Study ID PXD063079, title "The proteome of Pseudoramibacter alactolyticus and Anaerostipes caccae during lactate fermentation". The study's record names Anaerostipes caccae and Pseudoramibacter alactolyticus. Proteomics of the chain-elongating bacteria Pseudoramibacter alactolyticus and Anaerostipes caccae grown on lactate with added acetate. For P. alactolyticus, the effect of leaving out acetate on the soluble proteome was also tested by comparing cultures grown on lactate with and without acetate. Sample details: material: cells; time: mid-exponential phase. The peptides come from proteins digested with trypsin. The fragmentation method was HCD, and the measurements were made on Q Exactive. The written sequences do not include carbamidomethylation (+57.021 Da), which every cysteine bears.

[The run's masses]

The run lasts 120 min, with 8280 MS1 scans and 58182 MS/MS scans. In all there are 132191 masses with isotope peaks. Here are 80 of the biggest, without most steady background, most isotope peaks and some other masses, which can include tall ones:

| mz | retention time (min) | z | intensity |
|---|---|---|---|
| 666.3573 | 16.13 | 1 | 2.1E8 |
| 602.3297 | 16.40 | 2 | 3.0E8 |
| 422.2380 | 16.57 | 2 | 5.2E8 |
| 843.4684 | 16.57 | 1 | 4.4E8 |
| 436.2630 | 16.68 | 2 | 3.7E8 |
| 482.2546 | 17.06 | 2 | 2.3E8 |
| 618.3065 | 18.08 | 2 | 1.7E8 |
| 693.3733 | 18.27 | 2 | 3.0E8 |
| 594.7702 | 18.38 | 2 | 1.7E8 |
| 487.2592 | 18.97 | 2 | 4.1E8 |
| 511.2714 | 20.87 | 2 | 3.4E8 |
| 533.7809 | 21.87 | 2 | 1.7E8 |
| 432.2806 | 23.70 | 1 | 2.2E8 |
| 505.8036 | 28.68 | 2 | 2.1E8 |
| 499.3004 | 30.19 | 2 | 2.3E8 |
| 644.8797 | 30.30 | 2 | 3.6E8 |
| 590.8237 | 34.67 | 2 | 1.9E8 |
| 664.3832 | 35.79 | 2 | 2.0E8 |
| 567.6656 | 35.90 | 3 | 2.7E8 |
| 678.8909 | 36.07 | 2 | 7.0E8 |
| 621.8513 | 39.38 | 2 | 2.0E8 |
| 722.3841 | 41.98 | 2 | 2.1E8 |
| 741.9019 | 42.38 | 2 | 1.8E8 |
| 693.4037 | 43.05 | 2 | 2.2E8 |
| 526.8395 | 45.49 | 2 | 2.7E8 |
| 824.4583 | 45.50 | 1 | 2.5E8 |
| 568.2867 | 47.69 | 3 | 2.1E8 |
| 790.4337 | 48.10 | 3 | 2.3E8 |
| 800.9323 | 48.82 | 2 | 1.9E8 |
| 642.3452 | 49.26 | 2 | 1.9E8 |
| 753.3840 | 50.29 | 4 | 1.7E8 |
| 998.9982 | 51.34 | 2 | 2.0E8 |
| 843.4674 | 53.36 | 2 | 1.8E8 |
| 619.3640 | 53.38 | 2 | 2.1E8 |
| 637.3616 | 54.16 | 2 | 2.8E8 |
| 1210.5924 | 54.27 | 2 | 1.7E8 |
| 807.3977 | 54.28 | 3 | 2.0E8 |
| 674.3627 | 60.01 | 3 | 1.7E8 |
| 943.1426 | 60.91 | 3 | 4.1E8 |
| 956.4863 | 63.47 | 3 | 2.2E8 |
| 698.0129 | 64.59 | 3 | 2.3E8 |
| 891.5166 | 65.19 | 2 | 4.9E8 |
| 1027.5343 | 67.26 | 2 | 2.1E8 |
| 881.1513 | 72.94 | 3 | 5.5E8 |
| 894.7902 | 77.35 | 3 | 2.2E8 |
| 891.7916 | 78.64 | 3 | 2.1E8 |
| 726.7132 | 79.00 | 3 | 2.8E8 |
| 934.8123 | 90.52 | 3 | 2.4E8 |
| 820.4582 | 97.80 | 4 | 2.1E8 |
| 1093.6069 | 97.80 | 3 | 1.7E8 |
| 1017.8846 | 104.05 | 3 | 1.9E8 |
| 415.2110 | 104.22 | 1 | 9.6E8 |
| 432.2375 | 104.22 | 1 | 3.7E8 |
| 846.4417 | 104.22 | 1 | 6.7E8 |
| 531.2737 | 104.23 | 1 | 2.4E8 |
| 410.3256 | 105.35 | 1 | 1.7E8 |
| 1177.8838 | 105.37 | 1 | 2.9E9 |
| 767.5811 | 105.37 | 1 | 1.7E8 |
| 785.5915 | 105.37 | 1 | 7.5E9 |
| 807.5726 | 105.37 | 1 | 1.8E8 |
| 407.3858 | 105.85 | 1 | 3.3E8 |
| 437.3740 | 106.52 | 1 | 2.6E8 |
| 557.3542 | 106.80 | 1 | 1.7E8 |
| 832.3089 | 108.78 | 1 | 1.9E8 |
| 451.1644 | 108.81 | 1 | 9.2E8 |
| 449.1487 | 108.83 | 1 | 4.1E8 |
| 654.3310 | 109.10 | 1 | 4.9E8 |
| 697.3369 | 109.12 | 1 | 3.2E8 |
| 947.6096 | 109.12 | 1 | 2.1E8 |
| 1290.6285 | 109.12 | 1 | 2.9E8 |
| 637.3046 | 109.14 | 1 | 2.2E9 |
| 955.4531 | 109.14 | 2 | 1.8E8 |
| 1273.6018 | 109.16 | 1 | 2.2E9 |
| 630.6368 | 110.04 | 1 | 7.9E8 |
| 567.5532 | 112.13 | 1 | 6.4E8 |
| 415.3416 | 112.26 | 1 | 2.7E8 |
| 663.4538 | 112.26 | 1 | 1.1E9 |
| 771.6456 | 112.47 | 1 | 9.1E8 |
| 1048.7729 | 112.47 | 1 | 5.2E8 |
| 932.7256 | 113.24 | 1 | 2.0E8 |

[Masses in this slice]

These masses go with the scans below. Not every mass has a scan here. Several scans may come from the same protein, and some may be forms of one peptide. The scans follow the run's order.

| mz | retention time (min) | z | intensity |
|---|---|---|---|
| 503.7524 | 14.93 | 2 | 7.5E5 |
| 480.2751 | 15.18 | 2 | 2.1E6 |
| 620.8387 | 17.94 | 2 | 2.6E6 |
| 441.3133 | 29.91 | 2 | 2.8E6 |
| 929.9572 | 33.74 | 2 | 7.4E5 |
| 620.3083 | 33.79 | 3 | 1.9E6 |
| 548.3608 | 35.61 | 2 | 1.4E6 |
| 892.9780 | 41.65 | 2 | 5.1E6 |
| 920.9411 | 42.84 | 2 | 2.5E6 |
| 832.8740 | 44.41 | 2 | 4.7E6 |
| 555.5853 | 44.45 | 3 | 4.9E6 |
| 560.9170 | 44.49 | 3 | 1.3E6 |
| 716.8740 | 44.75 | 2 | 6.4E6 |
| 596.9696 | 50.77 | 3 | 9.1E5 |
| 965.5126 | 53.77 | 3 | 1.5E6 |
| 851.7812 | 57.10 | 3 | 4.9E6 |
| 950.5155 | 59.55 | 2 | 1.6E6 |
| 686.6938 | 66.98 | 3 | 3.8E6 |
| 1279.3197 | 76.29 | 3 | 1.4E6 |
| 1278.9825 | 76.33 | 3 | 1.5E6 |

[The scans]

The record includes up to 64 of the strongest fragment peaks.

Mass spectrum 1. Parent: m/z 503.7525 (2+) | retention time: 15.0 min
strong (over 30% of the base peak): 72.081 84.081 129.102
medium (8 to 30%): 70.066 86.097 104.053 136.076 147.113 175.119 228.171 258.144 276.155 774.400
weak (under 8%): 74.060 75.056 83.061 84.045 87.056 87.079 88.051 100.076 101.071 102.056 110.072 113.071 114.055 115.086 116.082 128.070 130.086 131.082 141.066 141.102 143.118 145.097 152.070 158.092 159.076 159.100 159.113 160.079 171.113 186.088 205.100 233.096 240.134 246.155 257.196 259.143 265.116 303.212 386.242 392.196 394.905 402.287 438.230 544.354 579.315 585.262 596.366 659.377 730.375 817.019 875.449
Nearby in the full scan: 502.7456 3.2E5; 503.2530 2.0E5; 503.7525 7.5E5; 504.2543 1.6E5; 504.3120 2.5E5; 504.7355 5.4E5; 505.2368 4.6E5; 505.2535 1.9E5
What each peak is: {"84.081": "imm. K-NH3", "175.119": "y1", "104.053": "imm. M", "86.097": "imm. L/I", "774.400": "y6", "875.449": "y7", "303.212": "y2", "205.100": "a2", "74.060": "imm. T", "438.230": "y7++", "84.045": "imm. Q-NH3", "101.071": "imm. Q", "544.354": "y4", "233.096": "b2", "659.377": "y5", "158.092": "y1-NH3"}
Interpretation: MTDDQLKR
ID confidence: 90%

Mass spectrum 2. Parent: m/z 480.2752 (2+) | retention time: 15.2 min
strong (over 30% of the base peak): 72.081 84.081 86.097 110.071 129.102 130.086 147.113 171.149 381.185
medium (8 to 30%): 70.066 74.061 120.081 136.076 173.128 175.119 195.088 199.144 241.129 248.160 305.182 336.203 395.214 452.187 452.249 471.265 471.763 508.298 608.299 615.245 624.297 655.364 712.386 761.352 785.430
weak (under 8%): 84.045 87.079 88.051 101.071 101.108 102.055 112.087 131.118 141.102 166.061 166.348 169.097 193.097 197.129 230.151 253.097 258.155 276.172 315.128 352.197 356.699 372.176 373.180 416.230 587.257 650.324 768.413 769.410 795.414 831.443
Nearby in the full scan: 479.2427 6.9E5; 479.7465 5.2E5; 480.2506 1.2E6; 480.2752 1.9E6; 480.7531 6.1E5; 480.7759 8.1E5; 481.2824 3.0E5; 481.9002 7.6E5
What each peak is: {"129.102": "y1-H2O", "147.113": "y1", "110.071": "imm. H", "84.081": "imm. K-NH3", "86.097": "imm. L/I", "130.086": "y1-NH3", "120.081": "imm. F", "305.182": "y3", "508.298": "b4", "712.386": "b6", "395.214": "b3", "452.249": "y4", "655.364": "b5", "74.061": "a1", "241.129": "b2-NH3", "471.763": "precursor-NH3++", "248.160": "y2", "471.265": "precursor-H2O++", "258.155": "b2", "112.087": "imm. R-NH3", "356.699": "b6++", "230.151": "y2-H2O", "101.108": "imm. K"}
Interpretation: TRHIFGTK
ID confidence: 99%

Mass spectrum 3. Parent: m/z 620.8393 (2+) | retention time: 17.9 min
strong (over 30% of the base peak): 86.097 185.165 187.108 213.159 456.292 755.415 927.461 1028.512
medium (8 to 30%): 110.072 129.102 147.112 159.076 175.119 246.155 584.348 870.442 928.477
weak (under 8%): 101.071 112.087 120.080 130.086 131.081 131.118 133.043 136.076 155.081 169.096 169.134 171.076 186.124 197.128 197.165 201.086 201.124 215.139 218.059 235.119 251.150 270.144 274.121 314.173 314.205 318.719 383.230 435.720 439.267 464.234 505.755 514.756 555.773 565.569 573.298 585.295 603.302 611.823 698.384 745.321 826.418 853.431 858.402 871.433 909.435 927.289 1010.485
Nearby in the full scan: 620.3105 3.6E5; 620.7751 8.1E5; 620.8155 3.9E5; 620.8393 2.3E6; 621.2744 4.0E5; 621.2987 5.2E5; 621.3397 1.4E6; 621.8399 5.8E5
What each peak is: {"86.097": "imm. L/I", "185.165": "a2", "1028.512": "y10", "927.461": "y9", "213.159": "b2", "456.292": "y4", "755.415": "y7", "870.442": "y8", "175.119": "y1", "584.348": "y5", "246.155": "y2", "159.076": "int(TG)", "215.139": "int(IT)", "314.205": "b3", "514.756": "y10++", "131.081": "int(TG-CO)", "1010.485": "y10-H2O", "101.071": "imm. Q", "698.384": "y6", "197.128": "int(IT-H2O)", "611.823": "precursor-H2O++", "505.755": "y10-H2O++", "112.087": "imm. R-NH3", "439.267": "y4-NH3", "464.234": "y9++", "435.720": "y8++"}
Interpretation: VITGN(+0.98)GNQPLAR
ID confidence: 99%

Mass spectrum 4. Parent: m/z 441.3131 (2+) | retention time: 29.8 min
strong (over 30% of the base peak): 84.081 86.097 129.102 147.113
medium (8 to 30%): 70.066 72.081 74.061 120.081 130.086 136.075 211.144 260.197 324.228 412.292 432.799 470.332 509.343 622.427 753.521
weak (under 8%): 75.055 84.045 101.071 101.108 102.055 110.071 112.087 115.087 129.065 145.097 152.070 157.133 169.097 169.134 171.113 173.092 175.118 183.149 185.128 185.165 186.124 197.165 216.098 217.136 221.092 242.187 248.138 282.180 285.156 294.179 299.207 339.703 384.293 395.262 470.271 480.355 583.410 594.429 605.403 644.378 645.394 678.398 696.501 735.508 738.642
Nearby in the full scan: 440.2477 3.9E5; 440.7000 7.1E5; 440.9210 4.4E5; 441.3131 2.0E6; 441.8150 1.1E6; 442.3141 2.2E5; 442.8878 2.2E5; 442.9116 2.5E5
What each peak is: {"84.081": "imm. K-NH3", "86.097": "imm. L/I", "129.102": "y1-H2O", "147.113": "y1", "470.332": "y4", "130.086": "y1-NH3", "260.197": "y2", "70.066": "imm. P", "753.521": "y7", "412.292": "b4", "622.427": "b6", "211.144": "int(LP)", "324.228": "int(ILP)", "432.799": "precursor-NH3++", "509.343": "b5", "183.149": "int(LP-CO)", "101.108": "a1", "583.410": "y5", "169.097": "b2-NH3", "395.262": "b4-NH3", "735.508": "b7", "605.403": "b6-NH3", "299.207": "b3", "282.180": "b3-NH3", "594.429": "a6", "384.293": "a4", "186.124": "b2", "171.113": "int(GI)", "696.501": "y6", "242.187": "y2-H2O"}
Interpretation: KGILPILK
ID confidence: 99%

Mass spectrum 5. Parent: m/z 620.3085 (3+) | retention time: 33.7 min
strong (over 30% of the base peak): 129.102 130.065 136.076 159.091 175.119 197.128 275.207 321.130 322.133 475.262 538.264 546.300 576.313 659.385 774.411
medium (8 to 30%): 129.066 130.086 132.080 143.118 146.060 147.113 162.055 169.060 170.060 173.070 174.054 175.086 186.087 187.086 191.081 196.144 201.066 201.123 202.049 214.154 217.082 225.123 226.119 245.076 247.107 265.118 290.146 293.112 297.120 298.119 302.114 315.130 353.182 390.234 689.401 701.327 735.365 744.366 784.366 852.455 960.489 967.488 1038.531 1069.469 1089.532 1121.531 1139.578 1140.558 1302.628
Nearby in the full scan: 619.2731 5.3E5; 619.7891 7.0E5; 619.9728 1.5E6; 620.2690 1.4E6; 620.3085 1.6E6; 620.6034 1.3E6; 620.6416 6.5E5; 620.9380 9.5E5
What each peak is: {"136.076": "imm. Y", "159.091": "imm. W", "129.102": "y1-H2O", "275.207": "y2", "538.264": "b5-H2O", "576.313": "y4", "1038.531": "y8", "967.488": "y7", "214.154": "a2", "852.455": "y6", "1139.578": "y9", "390.234": "y3", "689.401": "y5", "147.113": "y1", "701.327": "b6-H2O", "297.120": "int(EGQ-H2O)", "225.123": "b2-NH3", "1302.628": "y10", "735.365": "y12-H2O++", "315.130": "int(EGQ)", "130.086": "y1-NH3", "744.366": "y12++", "353.182": "b3-H2O"}
Interpretation: QIEGQYTADYLWDKK with an M+1 precursor
ID confidence: 99%

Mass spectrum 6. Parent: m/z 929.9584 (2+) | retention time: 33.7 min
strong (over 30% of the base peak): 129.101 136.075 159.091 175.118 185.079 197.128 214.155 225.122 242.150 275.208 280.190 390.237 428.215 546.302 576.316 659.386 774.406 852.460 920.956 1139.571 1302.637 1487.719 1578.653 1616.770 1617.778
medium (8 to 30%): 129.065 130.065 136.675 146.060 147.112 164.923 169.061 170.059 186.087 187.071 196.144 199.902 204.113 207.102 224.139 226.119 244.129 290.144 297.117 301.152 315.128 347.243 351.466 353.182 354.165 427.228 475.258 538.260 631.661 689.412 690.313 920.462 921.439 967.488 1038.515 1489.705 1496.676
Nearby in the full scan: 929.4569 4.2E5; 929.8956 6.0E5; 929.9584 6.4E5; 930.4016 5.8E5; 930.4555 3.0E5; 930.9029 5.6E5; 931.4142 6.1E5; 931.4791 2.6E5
What each peak is: {"214.155": "a2", "1302.637": "y10", "1139.571": "y9", "1617.778": "y13 13C", "920.956": "precursor-NH3++", "1487.719": "y12", "129.101": "y1-H2O", "852.460": "y6", "275.208": "y2", "576.316": "y4", "428.215": "b4", "390.237": "y3", "242.150": "b2", "1616.770": "y13", "225.122": "b2-NH3", "136.075": "imm. Y", "159.091": "imm. W", "297.117": "int(EGQ-H2O)", "1038.515": "y8", "186.087": "int(GQ)", "967.488": "y7", "538.260": "b5-H2O", "147.112": "y1", "920.462": "precursor-H2O++", "315.128": "int(EGQ)", "353.182": "b3-H2O", "224.139": "b2-H2O", "244.129": "int(DK)", "354.165": "b3-NH3", "169.061": "int(EG-H2O)", "187.071": "int(EG)"}
Interpretation: QIEGQYTADYLWDKK with an M+1 precursor
ID confidence: 99%

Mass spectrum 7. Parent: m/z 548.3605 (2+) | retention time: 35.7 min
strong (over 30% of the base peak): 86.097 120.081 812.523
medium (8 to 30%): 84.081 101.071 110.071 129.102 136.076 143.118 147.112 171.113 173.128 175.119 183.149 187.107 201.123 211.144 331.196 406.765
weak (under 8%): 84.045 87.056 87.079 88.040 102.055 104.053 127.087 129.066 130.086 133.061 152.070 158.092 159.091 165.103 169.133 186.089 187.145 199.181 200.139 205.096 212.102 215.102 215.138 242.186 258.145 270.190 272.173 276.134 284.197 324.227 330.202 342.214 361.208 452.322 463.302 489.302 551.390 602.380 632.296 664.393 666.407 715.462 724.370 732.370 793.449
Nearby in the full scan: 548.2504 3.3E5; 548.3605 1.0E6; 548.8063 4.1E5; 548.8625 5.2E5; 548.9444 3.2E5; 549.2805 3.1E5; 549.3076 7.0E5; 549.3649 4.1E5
What each peak is: {"86.097": "imm. L/I", "812.523": "y7", "171.113": "b2", "143.118": "a2", "129.102": "y1-H2O", "84.081": "imm. K-NH3", "187.107": "int(VD-CO)", "406.765": "y7++", "183.149": "int(LP-CO)", "147.112": "y1", "211.144": "int(LP)", "215.102": "int(VD)", "130.086": "y1-NH3", "602.380": "y5", "324.227": "int(ILP)", "452.322": "int(PILK)", "551.390": "int(PILKV)", "284.197": "b3", "489.302": "y4", "361.208": "y3", "242.186": "int(LK)", "463.302": "y8++", "88.040": "imm. D"}
Interpretation: GILPILKVDK
ID confidence: 95%

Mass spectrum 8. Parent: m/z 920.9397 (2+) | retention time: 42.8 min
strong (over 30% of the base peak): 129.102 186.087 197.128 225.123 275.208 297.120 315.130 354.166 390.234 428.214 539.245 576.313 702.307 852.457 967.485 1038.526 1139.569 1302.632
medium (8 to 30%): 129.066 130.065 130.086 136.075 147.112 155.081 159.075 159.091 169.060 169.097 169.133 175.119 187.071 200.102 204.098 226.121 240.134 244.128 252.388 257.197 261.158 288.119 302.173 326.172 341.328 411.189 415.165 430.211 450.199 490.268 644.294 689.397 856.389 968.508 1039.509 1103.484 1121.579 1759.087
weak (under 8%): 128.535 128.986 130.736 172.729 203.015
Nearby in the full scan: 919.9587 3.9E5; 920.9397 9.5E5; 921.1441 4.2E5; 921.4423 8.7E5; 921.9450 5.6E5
What each peak is: {"1139.569": "y9", "1302.632": "y10", "129.102": "y1-H2O", "852.457": "y6", "1038.526": "y8", "576.313": "y4", "354.166": "b3", "297.120": "int(EGQ-H2O)", "539.245": "b5", "275.208": "y2", "197.128": "a2", "967.485": "y7", "428.214": "int(IEGQ)", "225.123": "b2", "186.087": "int(GQ)", "315.130": "int(EGQ)", "390.234": "y3", "702.307": "b6", "689.397": "y5", "147.112": "y1", "136.075": "imm. Y", "169.060": "int(EG-H2O)", "411.189": "b4", "856.389": "b8-H2O", "187.071": "int(EG)", "450.199": "int(GQYT)", "244.128": "int(DK)", "430.211": "int(WDK)", "159.091": "imm. W", "159.075": "int(EG-CO)", "288.119": "int(TAD)", "326.172": "a3", "130.086": "y1-NH3", "257.197": "y2-H2O"}
Interpretation: (-17.03)-QIEGQYTADYLWDKK
ID confidence: 99%

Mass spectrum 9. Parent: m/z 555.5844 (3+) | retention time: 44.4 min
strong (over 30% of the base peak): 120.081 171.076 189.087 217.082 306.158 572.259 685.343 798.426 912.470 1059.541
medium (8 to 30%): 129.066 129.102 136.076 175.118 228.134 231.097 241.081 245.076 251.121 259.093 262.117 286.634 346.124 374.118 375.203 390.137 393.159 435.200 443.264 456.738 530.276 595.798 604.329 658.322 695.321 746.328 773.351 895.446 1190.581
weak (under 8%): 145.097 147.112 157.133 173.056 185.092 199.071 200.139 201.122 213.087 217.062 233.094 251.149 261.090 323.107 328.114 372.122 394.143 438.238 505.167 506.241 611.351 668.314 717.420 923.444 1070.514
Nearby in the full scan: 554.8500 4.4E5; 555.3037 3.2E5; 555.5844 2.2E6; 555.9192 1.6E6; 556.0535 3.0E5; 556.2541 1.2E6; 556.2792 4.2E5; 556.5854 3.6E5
What each peak is: {"572.259": "y4", "217.082": "b2", "685.343": "y5", "912.470": "y7", "189.087": "a2", "120.081": "imm. F", "1059.541": "y8", "306.158": "y2", "798.426": "y6", "262.117": "int(FN)", "259.093": "int(EE)", "435.200": "y3", "245.076": "int(DE)", "175.118": "y1", "374.118": "int(DEE)", "393.159": "int(MFN)", "530.276": "y8++", "231.097": "int(EE-CO)", "346.124": "b3", "456.738": "y7++", "595.798": "y9++", "773.351": "y12-H2O++", "1190.581": "y9", "375.203": "int(FNL)", "241.081": "int(EE-H2O)", "228.134": "int(NL)", "286.634": "y4++", "895.446": "y7-NH3", "251.149": "int(IH)", "199.071": "b2-H2O", "261.090": "int(EM)", "200.139": "int(NL-CO)", "233.094": "int(EM-CO)", "506.241": "int(MFNL)", "328.114": "b3-H2O", "668.314": "y5-NH3"}
Interpretation: TDEEMFNLIHEMR
ID confidence: 99%

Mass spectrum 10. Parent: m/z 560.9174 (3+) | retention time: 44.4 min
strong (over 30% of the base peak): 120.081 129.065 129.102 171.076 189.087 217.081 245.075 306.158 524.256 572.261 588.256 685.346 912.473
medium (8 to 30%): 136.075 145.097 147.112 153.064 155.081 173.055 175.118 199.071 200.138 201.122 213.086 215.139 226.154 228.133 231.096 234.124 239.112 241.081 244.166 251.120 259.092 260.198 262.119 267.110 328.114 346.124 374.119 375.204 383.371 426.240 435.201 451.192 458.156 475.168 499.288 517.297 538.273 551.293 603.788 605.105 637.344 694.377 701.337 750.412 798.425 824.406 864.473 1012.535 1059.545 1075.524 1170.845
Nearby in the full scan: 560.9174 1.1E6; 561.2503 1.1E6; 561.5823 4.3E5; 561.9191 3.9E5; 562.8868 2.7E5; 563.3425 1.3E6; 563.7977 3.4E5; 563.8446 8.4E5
Against scan 9, the neutral mass is about 16.00 Da heavier. Recurring here: scan 9's y1, y2, y3, y4, y5, y6, y7 and y8. Moved by the same mass, divided by the ion's charge: that scan's y9++ to 603.788.
What each peak is: {"217.081": "b2", "572.261": "y4", "120.081": "imm. F", "189.087": "a2", "685.346": "y5", "245.075": "int(DE)", "912.473": "y7", "306.158": "y2", "259.092": "int(EE)", "435.201": "y3", "262.119": "int(FN)", "374.119": "int(DEE)", "175.118": "y1", "199.071": "b2-H2O", "1059.545": "y8", "346.124": "b3", "798.425": "y6", "603.788": "y9++", "328.114": "b3-H2O", "239.112": "int(HE-CO)", "231.096": "int(EE-CO)", "234.124": "int(FN-CO)", "228.133": "int(NL)", "241.081": "int(EE-H2O)", "475.168": "b4", "267.110": "int(HE)", "375.204": "int(FNL)", "200.138": "int(NL-CO)"}
Interpretation: TDEEM(+15.99)FNLIHEMR
ID confidence: 99%

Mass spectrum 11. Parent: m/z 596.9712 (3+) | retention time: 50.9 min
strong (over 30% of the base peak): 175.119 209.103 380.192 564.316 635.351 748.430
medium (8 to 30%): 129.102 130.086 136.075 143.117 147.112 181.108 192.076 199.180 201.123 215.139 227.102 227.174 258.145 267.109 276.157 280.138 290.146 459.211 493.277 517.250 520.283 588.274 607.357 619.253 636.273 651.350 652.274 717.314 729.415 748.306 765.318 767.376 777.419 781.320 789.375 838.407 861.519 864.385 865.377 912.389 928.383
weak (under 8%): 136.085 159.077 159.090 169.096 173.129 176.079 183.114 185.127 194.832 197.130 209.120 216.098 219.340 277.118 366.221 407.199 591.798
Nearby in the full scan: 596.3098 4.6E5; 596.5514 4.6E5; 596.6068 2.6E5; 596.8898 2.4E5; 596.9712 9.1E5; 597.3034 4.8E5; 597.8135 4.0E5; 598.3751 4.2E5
What each peak is: {"635.351": "b6", "748.430": "b7", "380.192": "b3", "175.119": "y1", "564.316": "b5", "928.383": "y7", "781.320": "y6", "864.385": "y7-CH4SO", "267.109": "b2", "652.274": "y5", "717.314": "y6-CH4SO", "493.277": "b4", "588.274": "y5-CH4SO", "290.146": "y2", "607.357": "a6", "861.519": "b8"}
Interpretation: EHIIAAILFENTM(+15.99)DR
ID confidence: 95%

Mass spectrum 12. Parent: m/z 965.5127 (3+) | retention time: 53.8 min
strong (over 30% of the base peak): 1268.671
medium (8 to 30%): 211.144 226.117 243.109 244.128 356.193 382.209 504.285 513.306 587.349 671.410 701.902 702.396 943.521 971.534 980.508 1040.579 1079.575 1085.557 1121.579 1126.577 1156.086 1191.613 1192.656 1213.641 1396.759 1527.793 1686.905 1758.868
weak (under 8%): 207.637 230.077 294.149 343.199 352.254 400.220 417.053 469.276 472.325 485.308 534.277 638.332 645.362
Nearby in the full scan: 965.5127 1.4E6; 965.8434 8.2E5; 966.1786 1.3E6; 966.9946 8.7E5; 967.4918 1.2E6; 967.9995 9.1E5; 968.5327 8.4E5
What each peak is: {"1268.671": "y11", "1040.579": "y9", "1396.759": "y12", "513.306": "b5", "1156.086": "y21++", "943.521": "y8", "1191.613": "y22++", "1126.577": "b12", "1527.793": "y13", "226.117": "int(PQ)", "587.349": "y5", "244.128": "int(DK)", "382.209": "b4-H2O", "472.325": "y4", "400.220": "b4", "485.308": "a5", "343.199": "b3"}
Interpretation: VDKGLAAEADGVQLMKPMPQLDDLLAR
ID confidence: 90%

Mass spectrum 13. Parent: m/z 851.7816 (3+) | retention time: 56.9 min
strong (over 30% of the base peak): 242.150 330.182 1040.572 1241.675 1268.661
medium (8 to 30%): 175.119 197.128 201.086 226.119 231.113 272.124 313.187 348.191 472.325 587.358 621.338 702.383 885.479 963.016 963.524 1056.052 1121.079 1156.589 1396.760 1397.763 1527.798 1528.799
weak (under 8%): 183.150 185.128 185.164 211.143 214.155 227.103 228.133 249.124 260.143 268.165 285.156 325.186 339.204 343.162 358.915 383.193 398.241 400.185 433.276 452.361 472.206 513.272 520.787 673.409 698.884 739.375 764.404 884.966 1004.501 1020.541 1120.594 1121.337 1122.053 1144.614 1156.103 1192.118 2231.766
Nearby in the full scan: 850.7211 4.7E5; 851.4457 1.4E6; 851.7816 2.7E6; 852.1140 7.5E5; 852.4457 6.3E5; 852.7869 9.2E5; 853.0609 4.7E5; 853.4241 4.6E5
What each peak is: {"1268.661": "y11", "242.150": "b3", "1040.572": "y9", "1397.763": "y12 13C", "1396.760": "y12", "1056.052": "y19++", "963.524": "y17++ 13C", "313.187": "b4", "1528.799": "y13 13C", "702.383": "y6", "1156.589": "b12", "472.325": "y4", "175.119": "y1", "1527.798": "y13", "201.086": "int(AE)", "963.016": "y17++", "226.119": "int(PQ)", "587.358": "y5", "272.124": "int(AAE)", "698.884": "y12++", "1020.541": "y18++", "260.143": "int(MK)", "285.156": "int(GVQ)", "1156.103": "y21++", "764.404": "y13++", "513.272": "b6", "884.966": "y15++", "1120.594": "y20++", "398.241": "int(GVQL)", "214.155": "a3", "520.787": "y9++", "228.133": "int(VQ)", "339.204": "int(PQL)", "400.185": "int(DGVQ)", "472.206": "int(QLDD)", "185.128": "int(LA)", "343.162": "int(AAEA)"}
Interpretation: GLAAEADGVQLMKPMPQLDDLLAR with an M+1 precursor
ID confidence: 99%

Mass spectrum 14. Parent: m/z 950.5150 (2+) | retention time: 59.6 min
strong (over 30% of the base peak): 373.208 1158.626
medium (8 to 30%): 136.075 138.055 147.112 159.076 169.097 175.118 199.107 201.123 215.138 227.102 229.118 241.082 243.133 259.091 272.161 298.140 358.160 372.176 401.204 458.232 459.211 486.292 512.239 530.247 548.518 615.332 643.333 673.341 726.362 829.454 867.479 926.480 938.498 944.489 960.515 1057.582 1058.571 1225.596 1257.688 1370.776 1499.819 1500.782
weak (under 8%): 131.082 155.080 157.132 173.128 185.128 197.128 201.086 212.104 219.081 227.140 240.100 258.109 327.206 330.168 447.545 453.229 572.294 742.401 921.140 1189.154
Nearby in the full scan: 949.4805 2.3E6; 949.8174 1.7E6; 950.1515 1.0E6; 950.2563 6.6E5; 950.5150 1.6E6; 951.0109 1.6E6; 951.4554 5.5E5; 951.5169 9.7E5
What each peak is: {"373.208": "y3", "1158.626": "y10", "372.176": "int(LEE)", "1257.688": "y11", "944.489": "y8", "530.247": "b5", "486.292": "y4", "243.133": "int(LE)", "272.161": "b3", "512.239": "b5-H2O", "1370.776": "y12", "643.333": "b6", "227.102": "int(PE)", "159.076": "b2", "1499.819": "y13", "829.454": "y7", "459.211": "int(DTIE)", "1057.582": "y9", "201.123": "int(VT)", "259.091": "int(EE)", "401.204": "b4", "147.112": "y1", "199.107": "int(PE-CO)", "229.118": "int(LD)", "215.138": "int(TL)", "241.082": "int(EE-H2O)", "926.480": "y8-H2O", "615.332": "y5", "742.401": "b7", "185.128": "int(AL)", "330.168": "int(TLD)", "197.128": "int(TL-H2O)", "131.082": "a2", "173.128": "int(VT-CO)", "157.132": "int(AL-CO)"}
Interpretation: SALEELVTLDTIEIPEK
ID confidence: 99%

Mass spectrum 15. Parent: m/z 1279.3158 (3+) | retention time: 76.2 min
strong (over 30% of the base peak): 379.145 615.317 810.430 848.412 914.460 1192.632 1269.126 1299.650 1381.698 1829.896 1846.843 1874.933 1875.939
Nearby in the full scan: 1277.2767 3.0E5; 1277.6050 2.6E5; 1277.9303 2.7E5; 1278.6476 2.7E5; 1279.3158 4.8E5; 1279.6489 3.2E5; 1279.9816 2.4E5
What each peak is: {"1299.650": "y13", "1875.939": "y18 13C", "914.460": "y8", "615.317": "y5", "1846.843": "b16", "1874.933": "y18", "810.430": "b7"}
Interpretation: VLTMDLHSNQIQGFFDIPLDHLAGGSIIADYFASK with an M+2 precursor
ID confidence: 60%

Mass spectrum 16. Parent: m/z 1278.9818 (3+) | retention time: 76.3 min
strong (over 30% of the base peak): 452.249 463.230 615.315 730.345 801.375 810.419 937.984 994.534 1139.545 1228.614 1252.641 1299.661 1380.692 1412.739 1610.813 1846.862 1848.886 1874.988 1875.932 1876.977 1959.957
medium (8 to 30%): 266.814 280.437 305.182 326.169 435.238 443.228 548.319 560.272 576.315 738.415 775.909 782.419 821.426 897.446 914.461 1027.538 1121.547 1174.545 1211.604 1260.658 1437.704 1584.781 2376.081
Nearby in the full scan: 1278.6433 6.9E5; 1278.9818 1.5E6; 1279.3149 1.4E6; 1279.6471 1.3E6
What each peak is: {"1299.661": "y13", "1874.988": "y18", "1846.862": "b16", "615.315": "y5", "1959.957": "b17", "452.249": "y4", "1139.545": "b10", "810.419": "b7", "1228.614": "y12", "1252.641": "b11", "937.984": "y18++", "1412.739": "y14", "801.375": "y7", "1380.692": "b12", "994.534": "y19++", "730.345": "y6", "463.230": "int(PLDH)", "305.182": "y3", "782.419": "a7", "1211.604": "b21++", "914.461": "y8", "1437.704": "b13", "897.446": "b8", "1584.781": "b14", "560.272": "b5", "1027.538": "y9", "326.169": "int(DIP)", "1121.547": "b10-H2O", "576.315": "int(PLDHL)"}
Interpretation: VLTMDLHSNQIQGFFDIPLDHLAGGSIIADYFASK with an M+1 precursor
ID confidence: 99%

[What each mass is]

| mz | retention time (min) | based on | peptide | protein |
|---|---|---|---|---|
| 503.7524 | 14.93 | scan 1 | MTDDQLKR | fructose-bisphosphate aldolase (E6MJU3) |
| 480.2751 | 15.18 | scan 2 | TRHIFGTK | fructose-bisphosphate aldolase (E6MJU3) |
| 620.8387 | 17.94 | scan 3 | VITGN(+0.98)GNQPLAR | prs |
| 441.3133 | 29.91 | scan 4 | KGILPILK | fructose-bisphosphate aldolase (E6MJU3) |
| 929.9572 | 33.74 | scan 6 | QIEGQYTADYLWDKK with an M+1 precursor | fructose-bisphosphate aldolase (E6MJU3) |
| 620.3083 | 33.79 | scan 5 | QIEGQYTADYLWDKK with an M+1 precursor | fructose-bisphosphate aldolase (E6MJU3) |
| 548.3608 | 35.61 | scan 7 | GILPILKVDK | fructose-bisphosphate aldolase (E6MJU3) |
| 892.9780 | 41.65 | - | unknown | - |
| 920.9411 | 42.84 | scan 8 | (-17.03)-QIEGQYTADYLWDKK | fructose-bisphosphate aldolase (E6MJU3) |
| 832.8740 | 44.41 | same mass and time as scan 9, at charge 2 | TDEEMFNLIHEMR | fructose-bisphosphate aldolase (E6MJU3) |
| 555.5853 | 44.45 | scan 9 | TDEEMFNLIHEMR | fructose-bisphosphate aldolase (E6MJU3) |
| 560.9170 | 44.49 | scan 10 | TDEEM(+15.99)FNLIHEMR | fructose-bisphosphate aldolase (E6MJU3) |
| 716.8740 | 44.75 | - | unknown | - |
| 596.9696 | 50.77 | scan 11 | EHIIAAILFENTM(+15.99)DR | fructose-bisphosphate aldolase (E6MJU3) |
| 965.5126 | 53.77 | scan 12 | VDKGLAAEADGVQLMKPMPQLDDLLAR | fructose-bisphosphate aldolase (E6MJU3) |
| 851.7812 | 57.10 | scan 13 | GLAAEADGVQLMKPMPQLDDLLAR with an M+1 precursor | fructose-bisphosphate aldolase (E6MJU3) |
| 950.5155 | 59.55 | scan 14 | SALEELVTLDTIEIPEK | prs |
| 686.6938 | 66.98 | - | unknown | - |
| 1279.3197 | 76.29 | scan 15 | VLTMDLHSNQIQGFFDIPLDHLAGGSIIADYFASK with an M+2 precursor (uncertain) | prs, if the peptide is right |
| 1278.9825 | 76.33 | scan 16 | VLTMDLHSNQIQGFFDIPLDHLAGGSIIADYFASK with an M+1 precursor | prs |

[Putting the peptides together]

- Scans 1, 2, 4, 5, 6, 7, 8, 9, 10, 11, 12 and 13: 9 peptides of fructose-bisphosphate aldolase (HMP0721_2278, E6MJU3). These scans cover residues 1-8, 42-54, 66-129 and 132-139 of its 294 residues.
- Scans 3, 14 and 16: 3 peptides of Ribose-phosphate pyrophosphokinase (prs, E6MGM8). These scans cover residues 16-27, 134-168 and 272-288 of its 325 residues. Scan 15 may belong here too.